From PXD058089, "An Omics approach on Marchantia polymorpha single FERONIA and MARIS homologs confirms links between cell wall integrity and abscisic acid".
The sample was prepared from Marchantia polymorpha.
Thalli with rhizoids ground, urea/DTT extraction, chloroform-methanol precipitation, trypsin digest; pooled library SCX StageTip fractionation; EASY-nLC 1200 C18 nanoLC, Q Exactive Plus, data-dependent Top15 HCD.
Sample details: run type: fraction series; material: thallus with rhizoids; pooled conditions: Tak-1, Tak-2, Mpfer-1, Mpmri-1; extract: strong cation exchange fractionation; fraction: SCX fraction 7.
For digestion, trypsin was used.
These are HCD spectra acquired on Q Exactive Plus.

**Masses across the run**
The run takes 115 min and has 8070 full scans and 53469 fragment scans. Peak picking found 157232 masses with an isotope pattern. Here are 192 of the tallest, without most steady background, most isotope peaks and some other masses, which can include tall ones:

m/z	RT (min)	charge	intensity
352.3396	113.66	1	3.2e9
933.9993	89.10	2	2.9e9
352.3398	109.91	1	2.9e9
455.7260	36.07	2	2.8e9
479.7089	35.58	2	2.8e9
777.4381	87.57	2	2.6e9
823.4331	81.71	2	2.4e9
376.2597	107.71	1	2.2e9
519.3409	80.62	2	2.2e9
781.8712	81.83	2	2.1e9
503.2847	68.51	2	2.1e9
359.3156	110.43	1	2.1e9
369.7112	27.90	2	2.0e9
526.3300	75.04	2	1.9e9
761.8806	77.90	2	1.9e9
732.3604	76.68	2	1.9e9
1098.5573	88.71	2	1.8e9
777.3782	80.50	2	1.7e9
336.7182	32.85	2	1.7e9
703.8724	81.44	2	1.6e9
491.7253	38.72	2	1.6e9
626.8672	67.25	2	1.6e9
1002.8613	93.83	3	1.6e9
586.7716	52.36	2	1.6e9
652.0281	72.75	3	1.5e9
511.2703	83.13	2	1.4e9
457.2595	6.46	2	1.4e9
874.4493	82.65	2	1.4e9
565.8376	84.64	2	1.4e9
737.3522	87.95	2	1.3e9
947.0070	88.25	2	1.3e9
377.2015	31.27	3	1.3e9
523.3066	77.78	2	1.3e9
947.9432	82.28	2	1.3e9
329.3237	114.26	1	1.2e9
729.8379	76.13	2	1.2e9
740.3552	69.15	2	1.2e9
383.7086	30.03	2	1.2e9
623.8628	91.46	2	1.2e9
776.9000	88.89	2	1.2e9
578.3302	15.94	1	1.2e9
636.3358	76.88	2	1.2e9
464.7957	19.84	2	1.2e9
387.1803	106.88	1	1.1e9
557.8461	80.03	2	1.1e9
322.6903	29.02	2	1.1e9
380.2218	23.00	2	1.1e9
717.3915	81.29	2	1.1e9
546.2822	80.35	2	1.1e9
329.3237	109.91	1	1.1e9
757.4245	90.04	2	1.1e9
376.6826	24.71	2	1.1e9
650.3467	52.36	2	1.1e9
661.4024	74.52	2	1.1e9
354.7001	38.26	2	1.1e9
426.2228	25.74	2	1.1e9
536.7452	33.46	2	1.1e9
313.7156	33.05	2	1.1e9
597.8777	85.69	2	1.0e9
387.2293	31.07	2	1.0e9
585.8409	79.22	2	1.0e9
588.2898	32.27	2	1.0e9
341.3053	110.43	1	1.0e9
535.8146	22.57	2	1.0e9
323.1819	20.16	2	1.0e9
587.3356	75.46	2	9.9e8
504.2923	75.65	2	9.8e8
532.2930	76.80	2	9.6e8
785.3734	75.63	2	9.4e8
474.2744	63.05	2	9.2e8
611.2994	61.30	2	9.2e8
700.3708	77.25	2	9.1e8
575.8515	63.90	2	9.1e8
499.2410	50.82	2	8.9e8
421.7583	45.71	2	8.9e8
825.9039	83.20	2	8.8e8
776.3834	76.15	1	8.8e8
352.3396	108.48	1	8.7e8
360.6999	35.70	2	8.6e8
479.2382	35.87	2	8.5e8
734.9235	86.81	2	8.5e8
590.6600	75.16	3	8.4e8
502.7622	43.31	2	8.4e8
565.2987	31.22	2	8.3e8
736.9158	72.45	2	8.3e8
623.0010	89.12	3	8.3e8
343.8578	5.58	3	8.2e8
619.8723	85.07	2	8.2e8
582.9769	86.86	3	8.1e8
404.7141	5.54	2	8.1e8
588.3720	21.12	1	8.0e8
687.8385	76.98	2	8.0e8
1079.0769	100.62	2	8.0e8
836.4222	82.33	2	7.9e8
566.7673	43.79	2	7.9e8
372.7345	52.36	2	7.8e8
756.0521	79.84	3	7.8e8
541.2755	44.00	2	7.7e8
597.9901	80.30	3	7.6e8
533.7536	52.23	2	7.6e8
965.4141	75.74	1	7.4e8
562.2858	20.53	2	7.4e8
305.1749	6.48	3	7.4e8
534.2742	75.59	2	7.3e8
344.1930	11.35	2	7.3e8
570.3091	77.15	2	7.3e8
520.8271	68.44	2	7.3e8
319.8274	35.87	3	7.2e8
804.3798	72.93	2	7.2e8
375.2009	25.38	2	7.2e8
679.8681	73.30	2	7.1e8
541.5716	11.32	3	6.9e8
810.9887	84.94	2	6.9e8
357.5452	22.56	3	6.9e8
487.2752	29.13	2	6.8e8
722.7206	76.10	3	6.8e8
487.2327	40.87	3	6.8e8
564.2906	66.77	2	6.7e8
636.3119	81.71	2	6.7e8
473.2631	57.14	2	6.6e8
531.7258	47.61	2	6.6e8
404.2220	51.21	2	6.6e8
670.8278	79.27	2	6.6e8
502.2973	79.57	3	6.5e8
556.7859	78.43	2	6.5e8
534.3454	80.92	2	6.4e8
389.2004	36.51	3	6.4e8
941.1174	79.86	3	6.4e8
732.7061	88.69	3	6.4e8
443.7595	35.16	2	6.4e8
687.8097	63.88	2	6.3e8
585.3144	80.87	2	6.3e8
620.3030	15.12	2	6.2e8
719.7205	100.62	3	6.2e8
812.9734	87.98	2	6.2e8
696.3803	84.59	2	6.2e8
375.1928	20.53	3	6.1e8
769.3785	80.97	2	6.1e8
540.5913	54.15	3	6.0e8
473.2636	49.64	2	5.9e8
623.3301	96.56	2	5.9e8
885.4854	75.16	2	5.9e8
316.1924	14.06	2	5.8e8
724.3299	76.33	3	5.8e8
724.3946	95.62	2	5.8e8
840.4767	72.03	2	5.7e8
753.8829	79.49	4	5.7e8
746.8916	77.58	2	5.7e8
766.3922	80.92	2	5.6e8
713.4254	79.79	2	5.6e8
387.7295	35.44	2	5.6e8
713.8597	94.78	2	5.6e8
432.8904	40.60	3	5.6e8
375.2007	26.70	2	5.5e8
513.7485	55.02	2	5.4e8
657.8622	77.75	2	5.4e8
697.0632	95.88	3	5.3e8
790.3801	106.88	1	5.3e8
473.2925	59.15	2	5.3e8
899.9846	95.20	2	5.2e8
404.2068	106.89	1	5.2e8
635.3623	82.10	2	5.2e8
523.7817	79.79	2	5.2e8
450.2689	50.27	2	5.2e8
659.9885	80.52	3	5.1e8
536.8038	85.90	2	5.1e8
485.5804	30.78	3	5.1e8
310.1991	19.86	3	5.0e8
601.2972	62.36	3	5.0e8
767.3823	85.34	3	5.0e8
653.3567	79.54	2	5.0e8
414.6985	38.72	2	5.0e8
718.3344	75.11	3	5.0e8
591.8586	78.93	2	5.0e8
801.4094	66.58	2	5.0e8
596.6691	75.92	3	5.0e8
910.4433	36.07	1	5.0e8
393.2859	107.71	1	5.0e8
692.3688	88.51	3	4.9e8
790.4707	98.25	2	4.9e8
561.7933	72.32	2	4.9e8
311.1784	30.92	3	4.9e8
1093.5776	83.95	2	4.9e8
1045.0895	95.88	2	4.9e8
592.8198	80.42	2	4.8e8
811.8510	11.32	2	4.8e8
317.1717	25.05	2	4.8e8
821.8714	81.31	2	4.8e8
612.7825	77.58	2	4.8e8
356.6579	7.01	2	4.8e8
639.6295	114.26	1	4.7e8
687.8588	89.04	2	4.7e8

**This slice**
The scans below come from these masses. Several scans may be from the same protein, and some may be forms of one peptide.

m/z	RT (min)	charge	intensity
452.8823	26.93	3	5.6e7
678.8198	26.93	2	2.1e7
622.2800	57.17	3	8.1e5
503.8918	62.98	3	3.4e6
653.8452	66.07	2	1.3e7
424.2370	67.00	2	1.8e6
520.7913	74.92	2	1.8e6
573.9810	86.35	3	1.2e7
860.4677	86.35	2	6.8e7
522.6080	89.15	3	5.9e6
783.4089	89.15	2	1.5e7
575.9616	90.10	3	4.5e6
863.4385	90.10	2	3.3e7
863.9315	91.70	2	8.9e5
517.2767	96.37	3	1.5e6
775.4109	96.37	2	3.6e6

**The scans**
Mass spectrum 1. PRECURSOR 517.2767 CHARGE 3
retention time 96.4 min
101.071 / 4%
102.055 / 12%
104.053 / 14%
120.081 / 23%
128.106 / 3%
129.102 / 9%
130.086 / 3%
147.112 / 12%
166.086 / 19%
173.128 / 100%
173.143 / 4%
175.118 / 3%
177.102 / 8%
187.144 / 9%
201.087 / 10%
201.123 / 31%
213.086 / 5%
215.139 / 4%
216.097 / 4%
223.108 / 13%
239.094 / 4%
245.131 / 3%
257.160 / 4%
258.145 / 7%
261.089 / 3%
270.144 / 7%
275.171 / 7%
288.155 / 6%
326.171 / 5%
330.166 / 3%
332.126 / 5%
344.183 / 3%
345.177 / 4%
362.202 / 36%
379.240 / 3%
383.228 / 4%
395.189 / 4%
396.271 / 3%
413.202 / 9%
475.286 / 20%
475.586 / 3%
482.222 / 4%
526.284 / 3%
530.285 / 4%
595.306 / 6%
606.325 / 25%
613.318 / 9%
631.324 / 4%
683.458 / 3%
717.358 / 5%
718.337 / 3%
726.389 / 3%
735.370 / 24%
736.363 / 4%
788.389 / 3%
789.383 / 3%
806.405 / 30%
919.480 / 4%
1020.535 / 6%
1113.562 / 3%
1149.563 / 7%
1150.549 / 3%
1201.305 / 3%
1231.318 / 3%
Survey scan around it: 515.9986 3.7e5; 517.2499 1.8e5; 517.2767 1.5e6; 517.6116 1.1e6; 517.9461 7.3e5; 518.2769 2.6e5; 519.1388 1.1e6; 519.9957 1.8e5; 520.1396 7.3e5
Peak annotations: 147.112 = y1 +K | 275.171 = y2 +Q | 362.202 = y3 +S | 475.286 = y4 +L | 606.325 = y5 +M | 735.370 = y6 +E | 806.405 = y7 +A | 919.480 = y8 +L | 1020.535 = y9 +T | 201.123 = b2 +SL | 288.155 = b3 +S | 530.285 = b5 +IE | 631.324 = b6 +T | 129.102 = y1-H2O | 130.086 = y1-NH3 | 257.160 = y2-H2O | 258.145 = y2-NH3 | 345.177 = y3-NH3 | 717.358 = y6-H2O | 718.337 = y6-NH3 | 788.389 = y7-H2O | 789.383 = y7-NH3 | 395.189 = y7-NH3 2+ | 270.144 = b3-H2O | 383.228 = b4-H2O | 613.318 = b6-H2O | 173.128 = a2 | 187.144 = int. TL-CO | 201.087 = int. AE | 215.139 = int. TL | 216.097 = int. SQ | 245.131 = int. ML | 261.089 = int. EM | 326.171 = int. IET-H2O | 330.166 = int. SIE | 332.126 = int. AEM | 344.183 = int. IET | 101.071 = imm. Q | 102.055 = imm. E | 104.053 = imm. M
Candidate: SLSIETLAEMLSQK
Estimated probability: 0.99

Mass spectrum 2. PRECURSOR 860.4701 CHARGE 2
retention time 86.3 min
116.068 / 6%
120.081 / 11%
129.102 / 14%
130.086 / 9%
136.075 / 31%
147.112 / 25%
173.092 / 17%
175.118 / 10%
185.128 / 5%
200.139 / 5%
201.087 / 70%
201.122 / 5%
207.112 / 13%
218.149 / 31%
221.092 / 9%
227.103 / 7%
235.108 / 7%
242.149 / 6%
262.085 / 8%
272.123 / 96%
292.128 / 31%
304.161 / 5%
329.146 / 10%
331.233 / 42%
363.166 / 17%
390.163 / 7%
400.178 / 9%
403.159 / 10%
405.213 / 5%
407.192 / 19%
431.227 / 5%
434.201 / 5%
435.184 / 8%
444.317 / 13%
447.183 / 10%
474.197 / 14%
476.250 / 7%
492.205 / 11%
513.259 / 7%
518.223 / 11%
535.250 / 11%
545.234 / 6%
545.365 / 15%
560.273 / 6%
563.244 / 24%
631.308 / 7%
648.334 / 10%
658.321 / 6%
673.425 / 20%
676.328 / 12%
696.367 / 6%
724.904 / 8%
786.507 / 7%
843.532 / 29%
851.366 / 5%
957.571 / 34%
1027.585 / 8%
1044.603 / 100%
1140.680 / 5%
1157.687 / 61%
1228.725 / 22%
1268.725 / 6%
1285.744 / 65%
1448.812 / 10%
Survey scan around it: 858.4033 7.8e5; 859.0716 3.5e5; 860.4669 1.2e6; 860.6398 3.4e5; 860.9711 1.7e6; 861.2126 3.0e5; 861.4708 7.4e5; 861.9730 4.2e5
Peak annotations: 147.112 = y1 +K | 218.149 = y2 +A | 331.233 = y3 +L | 444.317 = y4 +I | 545.365 = y5 +T | 673.425 = y6 +Q | 786.507 = y7 +I | 843.532 = y8 +G | 957.571 = y9 +N | 1044.603 = y10 +S | 1157.687 = y11 +L | 1228.725 = y12 +A | 1285.744 = y13 +G | 1448.812 = y14 +Y | 724.904 = y14 2+ | 201.087 = b2 +AE | 272.123 = b3 +A | 435.184 = b4 +Y | 492.205 = b5 +G | 563.244 = b6 +A | 676.328 = b7 +L | 129.102 = y1-H2O | 130.086 = y1-NH3 | 200.139 = y2-H2O | 201.122 = y2-NH3 | 1027.585 = y10-NH3 | 1268.725 = y13-NH3 | 474.197 = b5-H2O | 545.234 = b6-H2O | 658.321 = b7-H2O | 173.092 = a2 | 407.192 = a4 | 535.250 = a6 | 648.334 = a7 | 185.128 = int. AL | 207.112 = int. AY-CO | 221.092 = int. YG | 235.108 = int. AY | 242.149 = int. IQ | 292.128 = int. AYG | 363.166 = int. AYGA | 405.213 = int. YGAL | 136.075 = imm. Y
Candidate: AEAYGALSNGIQTILAK
Estimated probability: 0.99

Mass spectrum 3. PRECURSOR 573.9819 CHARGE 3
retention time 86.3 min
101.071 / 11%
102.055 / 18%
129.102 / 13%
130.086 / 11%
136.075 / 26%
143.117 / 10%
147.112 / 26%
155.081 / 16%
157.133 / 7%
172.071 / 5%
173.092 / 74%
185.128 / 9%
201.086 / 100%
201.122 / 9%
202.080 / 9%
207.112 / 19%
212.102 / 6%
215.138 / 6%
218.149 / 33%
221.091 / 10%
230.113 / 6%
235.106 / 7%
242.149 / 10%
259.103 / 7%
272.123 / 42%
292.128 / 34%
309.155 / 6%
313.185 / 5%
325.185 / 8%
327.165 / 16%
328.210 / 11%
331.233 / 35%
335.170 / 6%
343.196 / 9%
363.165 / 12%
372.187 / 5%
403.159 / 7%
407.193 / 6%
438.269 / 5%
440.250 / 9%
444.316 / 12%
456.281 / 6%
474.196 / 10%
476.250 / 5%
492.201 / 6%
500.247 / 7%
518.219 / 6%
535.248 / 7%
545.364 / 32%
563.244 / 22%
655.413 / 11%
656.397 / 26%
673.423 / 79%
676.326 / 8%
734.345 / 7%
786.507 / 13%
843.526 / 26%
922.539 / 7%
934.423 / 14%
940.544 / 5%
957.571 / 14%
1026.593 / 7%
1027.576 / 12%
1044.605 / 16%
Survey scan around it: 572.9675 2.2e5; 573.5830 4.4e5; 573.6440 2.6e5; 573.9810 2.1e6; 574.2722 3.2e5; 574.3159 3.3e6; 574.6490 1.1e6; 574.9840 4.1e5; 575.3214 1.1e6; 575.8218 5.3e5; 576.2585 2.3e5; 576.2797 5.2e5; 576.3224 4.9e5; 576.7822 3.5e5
Same neutral mass as scan 2, at another charge and at about the same time. The peaks in common include scan 2's y3, y4, y5, y6, y7, y8, y9 and y10.
Peak annotations: 147.112 = y1 +K | 218.149 = y2 +A | 331.233 = y3 +L | 444.316 = y4 +I | 545.364 = y5 +T | 673.423 = y6 +Q | 786.507 = y7 +I | 843.526 = y8 +G | 957.571 = y9 +N | 1044.605 = y10 +S | 201.086 = b2 +AE | 272.123 = b3 +A | 563.244 = b6 +YGA | 676.326 = b7 +L | 934.423 = b10 +SNG | 129.102 = y1-H2O | 130.086 = y1-NH3 | 201.122 = y2-NH3 | 655.413 = y6-H2O | 656.397 = y6-NH3 | 328.210 = y6-H2O 2+ | 940.544 = y9-NH3 | 1026.593 = y10-H2O | 1027.576 = y10-NH3 | 474.196 = b5-H2O | 173.092 = a2 | 535.248 = a6 | 157.133 = int. AL-CO | 172.071 = int. NG | 185.128 = int. AL | 202.080 = int. SN | 207.112 = int. AY-CO | 212.102 = int. QT-H2O | 215.138 = int. TI | 221.091 = int. YG | 230.113 = int. QT | 235.106 = int. AY | 242.149 = int. IQ | 259.103 = int. SNG | 292.128 = int. AYG | 325.185 = int. IQT-H2O | 343.196 = int. IQT | 363.165 = int. AYGA | 372.187 = int. LSNG | 456.281 = int. IQTI | 101.071 = imm. Q | 102.055 = imm. E | 136.075 = imm. Y
Candidate: AEAYGALSNGIQTILAK
Estimated probability: 0.99

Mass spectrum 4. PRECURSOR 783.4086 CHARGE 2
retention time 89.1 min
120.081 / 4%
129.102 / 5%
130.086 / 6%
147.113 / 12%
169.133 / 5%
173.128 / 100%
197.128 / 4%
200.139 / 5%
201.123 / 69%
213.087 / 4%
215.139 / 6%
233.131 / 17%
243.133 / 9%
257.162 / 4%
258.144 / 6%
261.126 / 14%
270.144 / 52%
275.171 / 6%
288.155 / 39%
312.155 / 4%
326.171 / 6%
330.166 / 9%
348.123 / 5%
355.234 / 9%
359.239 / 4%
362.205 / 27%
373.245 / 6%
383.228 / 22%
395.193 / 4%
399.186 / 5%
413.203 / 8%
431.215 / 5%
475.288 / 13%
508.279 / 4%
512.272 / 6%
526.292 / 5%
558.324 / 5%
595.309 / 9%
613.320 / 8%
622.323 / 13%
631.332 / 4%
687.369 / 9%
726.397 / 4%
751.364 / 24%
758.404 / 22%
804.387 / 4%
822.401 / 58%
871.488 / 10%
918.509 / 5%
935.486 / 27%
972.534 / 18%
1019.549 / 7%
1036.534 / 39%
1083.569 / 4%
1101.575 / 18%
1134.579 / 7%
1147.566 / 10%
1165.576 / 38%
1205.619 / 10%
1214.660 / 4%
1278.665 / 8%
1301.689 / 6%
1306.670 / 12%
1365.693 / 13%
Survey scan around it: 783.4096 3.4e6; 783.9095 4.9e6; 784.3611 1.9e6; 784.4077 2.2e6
Against scan 1, the neutral mass is about 15.99 Da heavier. Shared peaks include scan 1's b2, b3, b6, y1, y2, y3 and y4. Shifted by that mass: scan 1's y5 to 622.323, y6 to 751.364, y7 to 822.401, y8 to 935.486, y9 to 1036.534.
Peak annotations: 147.113 = y1 +K | 275.171 = y2 +Q | 362.205 = y3 +S | 475.288 = y4 +L | 622.323 = y5 +M(+15.99) | 751.364 = y6 +E | 822.401 = y7 +A | 935.486 = y8 +L | 1036.534 = y9 +T | 1165.576 = y10 +E | 1278.665 = y11 +I | 1365.693 = y12 +S | 201.123 = b2 +SL | 288.155 = b3 +S | 631.332 = b6 +IET | 129.102 = y1-H2O | 130.086 = y1-NH3 | 257.162 = y2-H2O | 258.144 = y2-NH3 | 558.324 = y5-CH4SO | 687.369 = y6-CH4SO | 758.404 = y7-CH4SO | 804.387 = y7-H2O | 871.488 = y8-CH4SO | 972.534 = y9-CH4SO | 1101.575 = y10-CH4SO | 1147.566 = y10-H2O | 1214.660 = y11-CH4SO | 1301.689 = y12-CH4SO | 270.144 = b3-H2O | 383.228 = b4-H2O | 512.272 = b5-H2O | 613.320 = b6-H2O | 726.397 = b7-H2O | 173.128 = a2 | 197.128 = int. TL-H2O | 215.139 = int. TL | 233.131 = int. M(+15.99)L-CO | 243.133 = int. IE | 261.126 = int. M(+15.99)L | 312.155 = int. SIE-H2O | 330.166 = int. SIE | 348.123 = int. AEM(+15.99) | 431.215 = int. SIET
Candidate: SLSIETLAEM(+15.99)LSQK
Estimated probability: 0.99

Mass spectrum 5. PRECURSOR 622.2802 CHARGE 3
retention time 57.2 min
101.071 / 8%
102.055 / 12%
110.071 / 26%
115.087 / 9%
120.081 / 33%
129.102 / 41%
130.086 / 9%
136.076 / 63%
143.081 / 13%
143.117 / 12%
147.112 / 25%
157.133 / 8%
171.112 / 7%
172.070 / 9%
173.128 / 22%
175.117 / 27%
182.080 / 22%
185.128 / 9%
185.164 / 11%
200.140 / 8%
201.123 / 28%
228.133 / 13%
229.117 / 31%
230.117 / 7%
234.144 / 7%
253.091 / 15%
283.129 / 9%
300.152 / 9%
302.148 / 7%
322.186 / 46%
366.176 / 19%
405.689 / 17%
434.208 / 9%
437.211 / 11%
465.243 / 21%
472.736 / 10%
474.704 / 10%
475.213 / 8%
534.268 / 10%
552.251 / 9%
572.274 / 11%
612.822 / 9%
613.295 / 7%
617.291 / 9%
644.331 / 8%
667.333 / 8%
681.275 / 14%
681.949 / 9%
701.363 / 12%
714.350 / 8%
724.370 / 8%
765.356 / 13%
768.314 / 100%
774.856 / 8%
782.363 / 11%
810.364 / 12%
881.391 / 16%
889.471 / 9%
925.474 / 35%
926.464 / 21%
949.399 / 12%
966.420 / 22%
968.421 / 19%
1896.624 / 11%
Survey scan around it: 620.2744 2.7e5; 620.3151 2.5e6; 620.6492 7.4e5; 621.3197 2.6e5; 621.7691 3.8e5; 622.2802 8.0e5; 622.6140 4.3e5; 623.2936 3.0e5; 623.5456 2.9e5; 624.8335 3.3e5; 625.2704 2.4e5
Peak annotations: 175.117 = y1 +R | 322.186 = y2 +F | 437.211 = y3 +D | 681.275 = y5 +ED | 768.314 = y6 +S | 881.391 = y7 +I | 968.421 = y8 +S | 253.091 = b2 +HD | 366.176 = b3 +I | 465.243 = b4 +V | 810.364 = b8 | 405.689 = b8 2+ | 534.268 = b5-H2O | 966.420 = b10-H2O | 102.055 = imm. E | 110.071 = imm. H | 120.081 = imm. F
Candidate: HDIVSSNGSSISEDDFR
Estimated probability: 0.99

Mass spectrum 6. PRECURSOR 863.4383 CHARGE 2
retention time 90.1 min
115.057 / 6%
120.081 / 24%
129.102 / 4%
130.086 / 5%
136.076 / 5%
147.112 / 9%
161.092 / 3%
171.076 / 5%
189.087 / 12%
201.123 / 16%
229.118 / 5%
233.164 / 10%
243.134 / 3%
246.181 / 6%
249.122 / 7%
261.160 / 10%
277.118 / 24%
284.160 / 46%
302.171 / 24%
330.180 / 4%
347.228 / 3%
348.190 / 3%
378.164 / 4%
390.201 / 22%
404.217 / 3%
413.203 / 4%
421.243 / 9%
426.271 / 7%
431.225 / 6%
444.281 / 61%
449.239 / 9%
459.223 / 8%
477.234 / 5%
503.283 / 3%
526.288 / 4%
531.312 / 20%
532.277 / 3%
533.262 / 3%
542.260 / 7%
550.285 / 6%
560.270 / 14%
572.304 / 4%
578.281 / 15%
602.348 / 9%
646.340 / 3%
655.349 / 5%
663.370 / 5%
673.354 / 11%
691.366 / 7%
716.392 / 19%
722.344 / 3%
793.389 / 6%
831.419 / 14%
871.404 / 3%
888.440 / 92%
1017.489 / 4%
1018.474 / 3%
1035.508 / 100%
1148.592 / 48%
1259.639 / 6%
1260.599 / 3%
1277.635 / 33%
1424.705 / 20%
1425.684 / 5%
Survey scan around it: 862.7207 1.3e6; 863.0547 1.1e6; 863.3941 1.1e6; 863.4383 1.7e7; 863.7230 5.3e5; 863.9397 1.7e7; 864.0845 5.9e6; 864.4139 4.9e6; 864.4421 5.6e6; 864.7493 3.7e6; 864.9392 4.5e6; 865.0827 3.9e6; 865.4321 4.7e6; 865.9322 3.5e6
Peak annotations: 147.112 = y1 +K | 246.181 = y2 +V | 347.228 = y3 +T | 444.281 = y4 +P | 531.312 = y5 +S | 602.348 = y6 +A | 716.392 = y7 +N | 831.419 = y8 +D | 888.440 = y9 +G | 1035.508 = y10 +F | 1148.592 = y11 +L | 1277.635 = y12 +E | 1424.705 = y13 +F | 189.087 = b2 +TS | 302.171 = b3 +L | 449.239 = b4 +F | 578.281 = b5 +E | 691.366 = b6 +L | 129.102 = y1-H2O | 130.086 = y1-NH3 | 426.271 = y4-H2O | 1017.489 = y10-H2O | 1018.474 = y10-NH3 | 1260.599 = y12-NH3 | 171.076 = b2-H2O | 284.160 = b3-H2O | 431.225 = b4-H2O | 560.270 = b5-H2O | 673.354 = b6-H2O | 161.092 = a2 | 421.243 = a4 | 550.285 = a5 | 663.370 = a6 | 201.123 = int. SL | 233.164 = int. LF-CO | 243.134 = int. EL | 249.122 = int. FE-CO | 261.160 = int. LF | 277.118 = int. FE | 330.180 = int. SLF-H2O | 348.190 = int. SLF | 390.201 = int. LFE | 477.234 = int. SLFE | 503.283 = int. LFEL | 120.081 = imm. F
Candidate: TSLFELFGDNASPTVK
Estimated probability: 0.99

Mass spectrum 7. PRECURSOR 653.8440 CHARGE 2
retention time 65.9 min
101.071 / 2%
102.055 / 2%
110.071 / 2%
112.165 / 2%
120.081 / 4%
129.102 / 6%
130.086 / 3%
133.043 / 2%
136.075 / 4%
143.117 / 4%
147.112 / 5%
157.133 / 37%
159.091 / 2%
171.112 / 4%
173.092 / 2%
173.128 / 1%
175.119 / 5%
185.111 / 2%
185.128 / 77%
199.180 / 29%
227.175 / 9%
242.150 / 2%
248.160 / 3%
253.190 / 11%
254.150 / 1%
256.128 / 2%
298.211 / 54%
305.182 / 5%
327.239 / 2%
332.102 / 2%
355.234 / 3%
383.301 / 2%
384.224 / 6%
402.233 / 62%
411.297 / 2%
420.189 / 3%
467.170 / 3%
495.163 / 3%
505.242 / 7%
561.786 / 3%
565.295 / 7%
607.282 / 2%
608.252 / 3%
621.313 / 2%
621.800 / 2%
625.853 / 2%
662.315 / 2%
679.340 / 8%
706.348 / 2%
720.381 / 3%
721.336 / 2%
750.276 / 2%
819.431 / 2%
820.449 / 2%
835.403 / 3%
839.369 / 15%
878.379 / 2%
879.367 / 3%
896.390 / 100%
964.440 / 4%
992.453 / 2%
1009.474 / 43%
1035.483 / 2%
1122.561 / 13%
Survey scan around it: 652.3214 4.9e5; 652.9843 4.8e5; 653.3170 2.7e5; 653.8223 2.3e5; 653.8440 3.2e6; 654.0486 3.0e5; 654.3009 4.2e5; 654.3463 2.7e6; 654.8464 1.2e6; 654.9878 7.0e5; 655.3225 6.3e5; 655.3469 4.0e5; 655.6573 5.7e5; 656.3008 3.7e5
Peak annotations: 147.112 = y1 +K | 248.160 = y2 +T | 305.182 = y3 +G | 402.233 = y4 +P | 565.295 = y5 +Y | 679.340 = y6 +N | 839.369 = y7 +C(+57.02) | 420.189 = y7 2+ | 896.390 = y8 +G | 1009.474 = y9 +I | 505.242 = y9 2+ | 1122.561 = y10 +L | 561.786 = y10 2+ | 185.128 = b2 +AL | 298.211 = b3 +L | 411.297 = b4 +I | 129.102 = y1-H2O | 130.086 = y1-NH3 | 384.224 = y4-H2O | 662.315 = y6-NH3 | 878.379 = y8-H2O | 879.367 = y8-NH3 | 992.453 = y9-NH3 | 157.133 = a2 | 383.301 = a4 | 199.180 = int. LL-CO | 227.175 = int. LL | 256.128 = int. PGT | 332.102 = int. GC(+57.02)N | 495.163 = int. GC(+57.02)NY | 133.043 = imm. C(cam) | 136.075 = imm. Y
Candidate: ALLIGC(+57.02)NYPGTK
Estimated probability: 0.99
Likely interfering peptide: GLTAEDVNNAFR (2+, m/z 653.83): 171.112 = b2 | 175.119 = y1 | 621.313 = y5 | 720.381 = y6 | 835.403 = y7 | 964.440 = y8 | 1035.483 = y9

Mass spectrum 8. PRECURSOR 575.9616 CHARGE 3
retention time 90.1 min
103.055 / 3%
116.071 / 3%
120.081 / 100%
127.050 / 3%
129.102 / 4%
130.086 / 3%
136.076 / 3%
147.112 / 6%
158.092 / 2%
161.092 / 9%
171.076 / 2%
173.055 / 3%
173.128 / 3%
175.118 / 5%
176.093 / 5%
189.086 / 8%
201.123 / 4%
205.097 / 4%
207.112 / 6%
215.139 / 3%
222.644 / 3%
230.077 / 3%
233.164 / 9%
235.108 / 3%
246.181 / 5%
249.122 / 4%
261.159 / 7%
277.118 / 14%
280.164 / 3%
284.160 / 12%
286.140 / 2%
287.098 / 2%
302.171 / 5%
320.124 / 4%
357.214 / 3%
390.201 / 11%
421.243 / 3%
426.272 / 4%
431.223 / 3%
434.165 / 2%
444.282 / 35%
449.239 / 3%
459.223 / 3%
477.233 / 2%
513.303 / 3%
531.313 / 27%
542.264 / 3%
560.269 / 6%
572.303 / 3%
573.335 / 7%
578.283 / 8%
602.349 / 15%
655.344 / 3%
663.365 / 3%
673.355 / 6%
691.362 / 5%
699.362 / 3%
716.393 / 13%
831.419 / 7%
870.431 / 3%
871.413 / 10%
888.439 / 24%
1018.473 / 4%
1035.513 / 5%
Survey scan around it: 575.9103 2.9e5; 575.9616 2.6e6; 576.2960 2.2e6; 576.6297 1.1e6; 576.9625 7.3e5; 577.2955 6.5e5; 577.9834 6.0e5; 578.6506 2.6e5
The same neutral mass as scan 6, at another charge and at about the same time. The peaks in common include that scan's y2, y4, y5, y6, y7, y8, y9 and y10.
Peak annotations: 147.112 = y1 +K | 246.181 = y2 +V | 444.282 = y4 +PT | 222.644 = y4 2+ | 531.313 = y5 +S | 602.349 = y6 +A | 716.393 = y7 +N | 831.419 = y8 +D | 888.439 = y9 +G | 1035.513 = y10 +F | 189.086 = b2 +TS | 302.171 = b3 +L | 449.239 = b4 +F | 578.283 = b5 +E | 691.362 = b6 +L | 129.102 = y1-H2O | 130.086 = y1-NH3 | 426.272 = y4-H2O | 513.303 = y5-H2O | 699.362 = y7-NH3 | 870.431 = y9-H2O | 871.413 = y9-NH3 | 1018.473 = y10-NH3 | 171.076 = b2-H2O | 284.160 = b3-H2O | 560.269 = b5-H2O | 673.355 = b6-H2O | 161.092 = a2 | 421.243 = a4 | 173.055 = int. GD | 173.128 = int. SL-CO | 201.123 = int. SL | 205.097 = int. FG | 230.077 = int. DN | 233.164 = int. LF-CO | 249.122 = int. FE-CO | 261.159 = int. LF | 277.118 = int. FE | 286.140 = int. SPT | 287.098 = int. GDN | 320.124 = int. FGD | 390.201 = int. LFE | 434.165 = int. FGDN | 477.233 = int. SLFE | 120.081 = imm. F
Candidate: TSLFELFGDNASPTVK
Estimated probability: 0.99

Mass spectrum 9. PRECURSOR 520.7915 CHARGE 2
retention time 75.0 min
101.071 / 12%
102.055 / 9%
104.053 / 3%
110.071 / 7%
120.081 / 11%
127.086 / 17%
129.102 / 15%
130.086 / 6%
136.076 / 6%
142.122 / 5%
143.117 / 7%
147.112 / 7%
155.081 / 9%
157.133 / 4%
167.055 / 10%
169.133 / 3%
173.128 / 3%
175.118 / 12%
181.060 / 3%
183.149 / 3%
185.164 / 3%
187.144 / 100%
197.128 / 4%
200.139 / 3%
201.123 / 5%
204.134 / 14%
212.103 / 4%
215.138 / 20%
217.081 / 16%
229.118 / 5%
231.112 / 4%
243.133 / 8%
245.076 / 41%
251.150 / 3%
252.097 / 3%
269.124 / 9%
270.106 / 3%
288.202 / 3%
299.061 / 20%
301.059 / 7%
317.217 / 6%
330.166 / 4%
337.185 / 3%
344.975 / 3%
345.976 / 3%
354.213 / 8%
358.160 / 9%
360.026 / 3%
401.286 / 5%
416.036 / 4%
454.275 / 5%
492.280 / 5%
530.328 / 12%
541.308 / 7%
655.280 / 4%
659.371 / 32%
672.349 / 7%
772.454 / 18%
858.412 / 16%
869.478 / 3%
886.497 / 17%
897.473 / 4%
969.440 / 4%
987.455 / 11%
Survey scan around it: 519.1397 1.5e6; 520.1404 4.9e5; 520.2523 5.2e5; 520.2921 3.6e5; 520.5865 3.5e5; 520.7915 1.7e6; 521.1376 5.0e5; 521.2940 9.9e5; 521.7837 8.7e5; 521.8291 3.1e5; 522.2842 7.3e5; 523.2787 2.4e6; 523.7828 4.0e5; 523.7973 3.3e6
Peak annotations: 175.118 = y1 +R | 288.202 = y2 +L | 401.286 = y3 +I | 530.328 = y4 +E | 659.371 = y5 +E | 772.454 = y6 +I | 886.497 = y7 +N | 492.280 = y8 2+ +P | 155.081 = b2 +GP | 269.124 = b3 +N | 869.478 = y7-NH3 | 252.097 = b3-NH3 | 127.086 = a2 | 102.055 = imm. E
Candidate: GPNIEEILR
Estimated probability: 0.99

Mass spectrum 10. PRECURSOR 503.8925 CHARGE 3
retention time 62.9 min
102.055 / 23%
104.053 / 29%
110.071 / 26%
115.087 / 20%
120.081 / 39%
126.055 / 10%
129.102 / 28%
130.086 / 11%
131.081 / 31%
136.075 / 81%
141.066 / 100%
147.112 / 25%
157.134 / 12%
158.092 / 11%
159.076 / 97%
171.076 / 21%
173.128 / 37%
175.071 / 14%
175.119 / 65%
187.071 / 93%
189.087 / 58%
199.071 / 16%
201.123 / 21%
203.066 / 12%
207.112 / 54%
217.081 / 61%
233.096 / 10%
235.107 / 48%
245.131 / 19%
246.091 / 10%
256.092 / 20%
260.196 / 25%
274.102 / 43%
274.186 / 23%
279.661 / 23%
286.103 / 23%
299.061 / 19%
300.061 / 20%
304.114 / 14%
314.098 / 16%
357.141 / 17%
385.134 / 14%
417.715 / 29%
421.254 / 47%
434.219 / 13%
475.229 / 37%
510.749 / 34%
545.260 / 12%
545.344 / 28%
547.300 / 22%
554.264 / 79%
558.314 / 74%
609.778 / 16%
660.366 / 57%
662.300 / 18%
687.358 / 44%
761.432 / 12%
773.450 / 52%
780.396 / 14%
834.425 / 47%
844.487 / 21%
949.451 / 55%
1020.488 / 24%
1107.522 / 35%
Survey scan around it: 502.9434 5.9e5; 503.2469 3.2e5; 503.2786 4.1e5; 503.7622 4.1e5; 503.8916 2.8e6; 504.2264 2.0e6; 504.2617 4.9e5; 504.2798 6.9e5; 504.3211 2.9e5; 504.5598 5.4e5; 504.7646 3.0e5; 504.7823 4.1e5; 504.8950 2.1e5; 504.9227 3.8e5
Peak annotations: 175.119 = y1 +R | 274.186 = y2 +V | 421.254 = y3 +F | 558.314 = y4 +H | 279.661 = y4 2+ | 687.358 = y5 +E | 834.425 = y6 +F | 417.715 = y6 2+ | 949.451 = y7 +D | 475.229 = y7 2+ | 1020.488 = y8 +A | 510.749 = y8 2+ | 1107.522 = y9 +S | 554.264 = y9 2+ | 662.300 = y11 2+ +SE | 187.071 = b2 +AD | 274.102 = b3 +S | 158.092 = y1-NH3 | 545.260 = y9-H2O 2+ | 609.778 = y10-H2O 2+ | 256.092 = b3-H2O | 385.134 = b4-H2O | 159.076 = a2 | 175.071 = int. DS-CO | 189.087 = int. SE-CO | 199.071 = int. SE-H2O | 203.066 = int. DS | 217.081 = int. SE | 286.103 = int. SES-H2O | 304.114 = int. SES | 102.055 = imm. E | 110.071 = imm. H | 120.081 = imm. F
Candidate: ADSESADFEHFVR
Estimated probability: 0.99
Likely interfering peptide: YAIDASIVR (2+, m/z 504.28): 235.107 = b2 | 545.344 = y5 | 660.366 = y6 | 773.450 = y7 | 844.487 = y8

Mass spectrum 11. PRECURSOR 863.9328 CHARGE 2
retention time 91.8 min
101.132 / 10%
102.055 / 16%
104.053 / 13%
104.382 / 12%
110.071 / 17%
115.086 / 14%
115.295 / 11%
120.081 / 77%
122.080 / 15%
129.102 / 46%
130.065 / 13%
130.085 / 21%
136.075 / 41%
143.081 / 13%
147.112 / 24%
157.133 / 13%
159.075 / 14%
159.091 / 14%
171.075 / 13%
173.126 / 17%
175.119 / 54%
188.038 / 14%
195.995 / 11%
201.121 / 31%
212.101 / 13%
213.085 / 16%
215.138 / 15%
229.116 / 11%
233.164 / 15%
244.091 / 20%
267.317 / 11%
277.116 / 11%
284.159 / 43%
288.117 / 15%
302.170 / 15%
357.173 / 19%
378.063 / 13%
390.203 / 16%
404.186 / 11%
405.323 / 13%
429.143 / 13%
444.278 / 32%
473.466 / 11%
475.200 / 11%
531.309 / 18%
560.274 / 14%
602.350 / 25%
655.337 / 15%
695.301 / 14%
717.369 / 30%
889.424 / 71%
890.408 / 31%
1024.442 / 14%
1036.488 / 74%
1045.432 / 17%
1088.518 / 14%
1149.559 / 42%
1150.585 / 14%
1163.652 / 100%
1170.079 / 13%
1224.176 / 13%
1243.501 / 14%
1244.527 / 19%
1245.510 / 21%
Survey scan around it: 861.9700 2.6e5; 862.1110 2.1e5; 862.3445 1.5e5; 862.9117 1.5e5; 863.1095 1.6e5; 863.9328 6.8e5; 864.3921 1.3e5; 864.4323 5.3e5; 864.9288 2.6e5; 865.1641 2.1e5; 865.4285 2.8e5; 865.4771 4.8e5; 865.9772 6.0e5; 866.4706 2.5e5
Relative to scan 8, this peptide measures about 0.99 Da heavier. Shared peaks include that scan's b3, y1, y4, y5 and y6. Moved by the same mass: scan 8's y7 to 717.369, y9 to 889.424, y10 to 1036.488.
Peak annotations: 147.112 = y1 +K | 444.278 = y4 +PTV | 531.309 = y5 +S | 602.350 = y6 +A | 717.369 = y7 +N(+0.98) | 889.424 = y9 +GD | 1036.488 = y10 +F | 1149.559 = y11 +L | 302.170 = b3 +TSL | 129.102 = y1-H2O | 130.085 = y1-NH3 | 171.075 = b2-H2O | 284.159 = b3-H2O | 560.274 = b5-H2O | 357.173 = int. ASPT | 390.203 = int. LFE | 102.055 = imm. E | 120.081 = imm. F
Candidate: TSLFELFGDN(+0.98)ASPTVK
Estimated probability: 0.99

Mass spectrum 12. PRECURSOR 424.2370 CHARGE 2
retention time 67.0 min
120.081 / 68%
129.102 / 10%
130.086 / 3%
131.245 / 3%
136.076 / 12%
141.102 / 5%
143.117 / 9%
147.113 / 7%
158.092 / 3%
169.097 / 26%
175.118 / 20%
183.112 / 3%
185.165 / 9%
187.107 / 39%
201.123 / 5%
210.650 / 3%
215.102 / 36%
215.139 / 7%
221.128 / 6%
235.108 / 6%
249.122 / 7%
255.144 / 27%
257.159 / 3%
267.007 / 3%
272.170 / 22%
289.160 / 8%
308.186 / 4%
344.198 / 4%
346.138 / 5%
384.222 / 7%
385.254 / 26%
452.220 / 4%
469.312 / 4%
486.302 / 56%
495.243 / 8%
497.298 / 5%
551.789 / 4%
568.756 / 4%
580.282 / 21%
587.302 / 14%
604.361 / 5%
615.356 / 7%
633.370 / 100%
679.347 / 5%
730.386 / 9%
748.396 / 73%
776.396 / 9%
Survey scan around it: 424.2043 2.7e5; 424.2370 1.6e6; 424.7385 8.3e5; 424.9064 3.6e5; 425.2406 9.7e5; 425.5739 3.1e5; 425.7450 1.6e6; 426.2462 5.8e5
Peak annotations: 175.118 = y1 +R | 272.170 = y2 +P | 385.254 = y3 +L | 486.302 = y4 +T | 633.370 = y5 +F | 748.396 = y6 +D | 215.102 = b2 +VD | 158.092 = y1-NH3 | 255.144 = y2-NH3 | 615.356 = y5-H2O | 308.186 = y5-H2O 2+ | 730.386 = y6-H2O | 187.107 = a2 | 215.139 = int. TL | 221.128 = int. FT-CO | 249.122 = int. FT | 120.081 = imm. F
Candidate: VDFTLPR
Estimated probability: 0.99

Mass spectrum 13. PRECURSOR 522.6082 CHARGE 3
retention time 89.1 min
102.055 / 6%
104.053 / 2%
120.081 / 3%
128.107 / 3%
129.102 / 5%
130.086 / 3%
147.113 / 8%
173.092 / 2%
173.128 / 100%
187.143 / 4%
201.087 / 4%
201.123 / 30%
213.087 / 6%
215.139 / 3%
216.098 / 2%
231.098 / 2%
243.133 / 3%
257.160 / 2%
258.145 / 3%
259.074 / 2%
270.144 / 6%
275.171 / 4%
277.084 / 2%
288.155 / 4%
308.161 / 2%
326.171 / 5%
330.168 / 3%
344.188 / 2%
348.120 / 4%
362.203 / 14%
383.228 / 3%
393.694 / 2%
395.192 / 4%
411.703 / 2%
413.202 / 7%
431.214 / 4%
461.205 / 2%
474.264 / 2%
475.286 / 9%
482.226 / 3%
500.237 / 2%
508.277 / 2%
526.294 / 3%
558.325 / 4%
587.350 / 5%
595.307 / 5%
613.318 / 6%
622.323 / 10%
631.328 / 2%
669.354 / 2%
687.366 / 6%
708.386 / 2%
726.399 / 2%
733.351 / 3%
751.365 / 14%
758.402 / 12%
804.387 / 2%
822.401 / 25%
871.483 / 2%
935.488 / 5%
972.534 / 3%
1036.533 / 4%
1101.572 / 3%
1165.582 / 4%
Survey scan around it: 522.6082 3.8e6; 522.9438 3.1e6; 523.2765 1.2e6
Same neutral mass as scan 4, in a different charge state and at about the same time. Recurring here: scan 4's y3, y4, y5, y6, y7, y8, y9 and y10.
Peak annotations: 147.113 = y1 +K | 275.171 = y2 +Q | 362.203 = y3 +S | 475.286 = y4 +L | 622.323 = y5 +M(+15.99) | 751.365 = y6 +E | 822.401 = y7 +A | 411.703 = y7 2+ | 935.488 = y8 +L | 1036.533 = y9 +T | 1165.582 = y10 +E | 201.123 = b2 +SL | 288.155 = b3 +S | 631.328 = b6 +IET | 129.102 = y1-H2O | 130.086 = y1-NH3 | 257.160 = y2-H2O | 258.145 = y2-NH3 | 173.092 = y3-NH3 2+ | 558.325 = y5-CH4SO | 687.366 = y6-CH4SO | 733.351 = y6-H2O | 758.402 = y7-CH4SO | 804.387 = y7-H2O | 871.483 = y8-CH4SO | 972.534 = y9-CH4SO | 1101.572 = y10-CH4SO | 270.144 = b3-H2O | 383.228 = b4-H2O | 613.318 = b6-H2O | 726.399 = b7-H2O | 173.128 = a2 | 187.143 = int. TL-CO | 201.087 = int. AE | 213.087 = int. ET-H2O | 215.139 = int. TL | 216.098 = int. SQ | 231.098 = int. ET | 243.133 = int. IE | 259.074 = int. EM(+15.99)-H2O | 277.084 = int. EM(+15.99) | 330.168 = int. SIE | 348.120 = int. AEM(+15.99) | 431.214 = int. SIET | 461.205 = int. LAEM(+15.99) | 102.055 = imm. E | 104.053 = imm. M
Candidate: SLSIETLAEM(+15.99)LSQK
Estimated probability: 0.99

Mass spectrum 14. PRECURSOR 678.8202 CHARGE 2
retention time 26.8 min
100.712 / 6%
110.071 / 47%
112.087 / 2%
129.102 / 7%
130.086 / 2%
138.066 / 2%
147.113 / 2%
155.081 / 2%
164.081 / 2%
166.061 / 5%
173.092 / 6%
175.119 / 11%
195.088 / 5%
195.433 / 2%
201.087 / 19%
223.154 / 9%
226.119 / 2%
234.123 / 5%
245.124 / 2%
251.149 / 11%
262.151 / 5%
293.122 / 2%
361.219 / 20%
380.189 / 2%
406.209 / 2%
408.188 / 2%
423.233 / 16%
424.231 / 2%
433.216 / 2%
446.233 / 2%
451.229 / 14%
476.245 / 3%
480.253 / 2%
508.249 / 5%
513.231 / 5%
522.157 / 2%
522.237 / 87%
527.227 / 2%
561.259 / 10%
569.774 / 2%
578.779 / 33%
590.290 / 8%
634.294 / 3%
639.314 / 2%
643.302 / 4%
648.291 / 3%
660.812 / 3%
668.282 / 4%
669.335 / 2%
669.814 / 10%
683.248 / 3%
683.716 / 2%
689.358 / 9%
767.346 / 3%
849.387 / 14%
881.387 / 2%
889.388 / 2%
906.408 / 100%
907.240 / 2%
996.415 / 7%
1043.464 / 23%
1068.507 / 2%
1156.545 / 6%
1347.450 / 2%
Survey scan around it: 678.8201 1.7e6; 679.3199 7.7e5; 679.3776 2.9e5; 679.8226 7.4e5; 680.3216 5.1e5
Peak annotations: 175.119 = y1 +R | 262.151 = y2 +S | 361.219 = y3 +V | 476.245 = y4 +D | 590.290 = y5 +N | 689.358 = y6 +V | 849.387 = y7 +C(+57.02) | 906.408 = y8 +G | 1043.464 = y9 +H | 522.237 = y9 2+ | 1156.545 = y10 +L | 578.779 = y10 2+ | 643.302 = y11 2+ +E | 201.087 = b2 +AE | 451.229 = b4 +LH | 508.249 = b5 +G | 668.282 = b6 +C(+57.02) | 767.346 = b7 +V | 881.387 = b8 +N | 996.415 = b9 +D | 245.124 = y2-NH3 | 889.388 = y8-NH3 | 513.231 = y9-H2O 2+ | 569.774 = y10-H2O 2+ | 634.294 = y11-H2O 2+ | 433.216 = b4-H2O | 173.092 = a2 | 423.233 = a4 | 480.253 = a5 | 669.814 = prec-H2O 2+ | 195.088 = int. HG | 223.154 = int. LH-CO | 251.149 = int. LH | 380.189 = int. ELH | 110.071 = imm. H | 112.087 = imm. R-NH3
Candidate: AELHGC(+57.02)VNDVSR
Estimated probability: 0.99

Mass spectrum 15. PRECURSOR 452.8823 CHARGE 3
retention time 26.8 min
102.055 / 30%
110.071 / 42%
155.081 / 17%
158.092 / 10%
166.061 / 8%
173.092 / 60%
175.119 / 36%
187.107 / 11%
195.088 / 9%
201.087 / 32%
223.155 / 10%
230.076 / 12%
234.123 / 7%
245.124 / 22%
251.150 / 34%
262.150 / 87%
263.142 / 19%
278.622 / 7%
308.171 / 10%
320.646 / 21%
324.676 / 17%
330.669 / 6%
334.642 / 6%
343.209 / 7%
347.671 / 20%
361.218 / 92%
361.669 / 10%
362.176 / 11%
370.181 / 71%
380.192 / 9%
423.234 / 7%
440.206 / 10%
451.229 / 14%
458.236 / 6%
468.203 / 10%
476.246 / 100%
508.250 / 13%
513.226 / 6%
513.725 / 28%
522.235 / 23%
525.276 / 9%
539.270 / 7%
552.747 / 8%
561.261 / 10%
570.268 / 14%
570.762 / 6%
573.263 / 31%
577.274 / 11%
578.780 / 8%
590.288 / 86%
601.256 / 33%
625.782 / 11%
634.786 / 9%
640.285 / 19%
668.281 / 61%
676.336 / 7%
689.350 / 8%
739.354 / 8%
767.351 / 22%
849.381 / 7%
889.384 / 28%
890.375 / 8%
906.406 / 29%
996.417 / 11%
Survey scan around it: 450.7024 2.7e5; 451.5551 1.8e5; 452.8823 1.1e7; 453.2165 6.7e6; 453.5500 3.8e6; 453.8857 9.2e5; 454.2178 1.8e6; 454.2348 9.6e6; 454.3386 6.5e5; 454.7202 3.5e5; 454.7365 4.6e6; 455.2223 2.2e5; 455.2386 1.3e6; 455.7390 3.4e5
The same neutral mass as scan 14, in a different charge state and at about the same time. The peaks in common include that scan's y3, y4, y5, y6, y7, y8, y9 2+ and y10 2+.
Peak annotations: 175.119 = y1 +R | 262.150 = y2 +S | 361.218 = y3 +V | 476.246 = y4 +D | 590.288 = y5 +N | 689.350 = y6 +V | 849.381 = y7 +C(+57.02) | 906.406 = y8 +G | 522.235 = y9 2+ +H | 578.780 = y10 2+ +L | 201.087 = b2 +AE | 451.229 = b4 +LH | 508.250 = b5 +G | 668.281 = b6 +C(+57.02) | 334.642 = b6 2+ | 767.351 = b7 +V | 996.417 = b9 +ND | 158.092 = y1-NH3 | 245.124 = y2-NH3 | 343.209 = y3-H2O | 458.236 = y4-H2O | 573.263 = y5-NH3 | 889.384 = y8-NH3 | 513.226 = y9-H2O 2+ | 513.725 = y9-NH3 2+ | 570.268 = y10-NH3 2+ | 634.786 = y11-NH3 2+ | 173.092 = a2 | 423.234 = a4 | 640.285 = a6 | 739.354 = a7 | 187.107 = int. VS | 195.088 = int. HG | 223.155 = int. LH-CO | 230.076 = int. ND | 251.150 = int. LH | 308.171 = int. LHG | 380.192 = int. ELH | 468.203 = int. LHGC(+57.02) | 102.055 = imm. E | 110.071 = imm. H
Candidate: AELHGC(+57.02)VNDVSR
Estimated probability: 0.99

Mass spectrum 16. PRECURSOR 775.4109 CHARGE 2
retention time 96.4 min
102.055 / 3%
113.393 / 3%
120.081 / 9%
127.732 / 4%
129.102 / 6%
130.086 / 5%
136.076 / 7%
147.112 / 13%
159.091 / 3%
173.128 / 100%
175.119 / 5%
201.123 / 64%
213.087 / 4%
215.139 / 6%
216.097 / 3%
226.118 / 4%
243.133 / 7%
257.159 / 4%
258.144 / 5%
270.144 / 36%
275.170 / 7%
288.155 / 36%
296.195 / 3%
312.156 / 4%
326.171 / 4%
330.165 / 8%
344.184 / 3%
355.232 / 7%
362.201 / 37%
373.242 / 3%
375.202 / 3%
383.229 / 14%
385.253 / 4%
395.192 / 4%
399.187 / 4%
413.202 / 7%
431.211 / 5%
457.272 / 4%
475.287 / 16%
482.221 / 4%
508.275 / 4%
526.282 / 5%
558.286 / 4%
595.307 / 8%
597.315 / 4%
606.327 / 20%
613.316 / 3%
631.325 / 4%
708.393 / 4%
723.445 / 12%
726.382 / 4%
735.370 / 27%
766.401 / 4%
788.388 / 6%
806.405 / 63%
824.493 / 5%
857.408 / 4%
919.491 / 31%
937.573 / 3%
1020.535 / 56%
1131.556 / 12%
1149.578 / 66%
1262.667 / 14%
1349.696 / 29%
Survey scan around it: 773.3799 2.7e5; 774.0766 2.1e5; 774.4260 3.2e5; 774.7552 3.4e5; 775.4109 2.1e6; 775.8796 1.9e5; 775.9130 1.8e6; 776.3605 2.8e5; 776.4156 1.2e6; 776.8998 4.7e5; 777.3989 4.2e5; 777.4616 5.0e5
The same neutral mass as scan 1, at another charge and at about the same time. Shared peaks include that scan's y2, y3, y4, y5, y6, y7, y8 and y9.
Peak annotations: 147.112 = y1 +K | 275.170 = y2 +Q | 362.201 = y3 +S | 475.287 = y4 +L | 606.327 = y5 +M | 735.370 = y6 +E | 806.405 = y7 +A | 919.491 = y8 +L | 1020.535 = y9 +T | 1149.578 = y10 +E | 1262.667 = y11 +I | 1349.696 = y12 +S | 201.123 = b2 +SL | 288.155 = b3 +S | 631.325 = b6 +IET | 129.102 = y1-H2O | 130.086 = y1-NH3 | 257.159 = y2-H2O | 258.144 = y2-NH3 | 457.272 = y4-H2O | 788.388 = y7-H2O | 395.192 = y7-NH3 2+ | 270.144 = b3-H2O | 383.229 = b4-H2O | 613.316 = b6-H2O | 173.128 = a2 | 766.401 = prec-H2O 2+ | 215.139 = int. TL | 216.097 = int. SQ | 243.133 = int. IE | 312.156 = int. SIE-H2O | 326.171 = int. IET-H2O | 330.165 = int. SIE | 344.184 = int. IET | 431.211 = int. SIET | 102.055 = imm. E
Candidate: SLSIETLAEMLSQK
Estimated probability: 0.99

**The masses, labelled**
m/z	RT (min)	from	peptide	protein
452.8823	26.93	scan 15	AELHGC(+57.02)VNDVSR	Peptidase C14 caspase domain-containing protein (A0A176VDT2)
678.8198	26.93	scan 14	AELHGC(+57.02)VNDVSR	Peptidase C14 caspase domain-containing protein (A0A176VDT2)
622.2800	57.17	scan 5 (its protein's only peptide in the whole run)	HDIVSSNGSSISEDDFR	Syndetin C-terminal domain-containing protein (A0AAF6ART3) (rests on one peptide)
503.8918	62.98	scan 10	ADSESADFEHFVR	C2H2-type domain-containing protein (A0AAF6BYL3)
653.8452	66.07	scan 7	ALLIGC(+57.02)NYPGTK	Peptidase C14 caspase domain-containing protein (A0A176VDT2)
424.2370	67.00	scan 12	VDFTLPR	C2H2-type domain-containing protein (A0AAF6BYL3)
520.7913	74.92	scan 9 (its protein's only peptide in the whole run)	GPNIEEILR	NB-ARC domain-containing protein (A0A2R6VXH0) (rests on one peptide)
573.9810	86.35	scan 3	AEAYGALSNGIQTILAK	Peptidase C14 caspase domain-containing protein (A0A176VDT2)
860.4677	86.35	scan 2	AEAYGALSNGIQTILAK	Peptidase C14 caspase domain-containing protein (A0A176VDT2)
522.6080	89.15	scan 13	SLSIETLAEM(+15.99)LSQK	Peptidase C14 caspase domain-containing protein (A0A176VDT2)
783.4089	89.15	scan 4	SLSIETLAEM(+15.99)LSQK	Peptidase C14 caspase domain-containing protein (A0A176VDT2)
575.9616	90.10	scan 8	TSLFELFGDNASPTVK	Peptidase C14 caspase domain-containing protein (A0A176VDT2)
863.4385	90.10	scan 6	TSLFELFGDNASPTVK	Peptidase C14 caspase domain-containing protein (A0A176VDT2)
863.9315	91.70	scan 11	TSLFELFGDN(+0.98)ASPTVK	Peptidase C14 caspase domain-containing protein (A0A176VDT2)
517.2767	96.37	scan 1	SLSIETLAEMLSQK	Peptidase C14 caspase domain-containing protein (A0A176VDT2)
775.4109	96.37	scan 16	SLSIETLAEMLSQK	Peptidase C14 caspase domain-containing protein (A0A176VDT2)

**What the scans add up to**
- Scans 1, 2, 3, 4, 6, 7, 8, 11, 13, 14, 15 and 16: 5 peptides of Peptidase C14 caspase domain-containing protein (AXG93_163s1010, A0A176VDT2). These scans cover residues 5-28, 220-233, 245-260 and 367-383 of its 451 residues.
- Scans 10 and 12: 2 peptides of C2H2-type domain-containing protein (Mp_7g11940, A0AAF6BYL3). These scans cover residues 165-177 and 1947-1953 of its 2385 residues.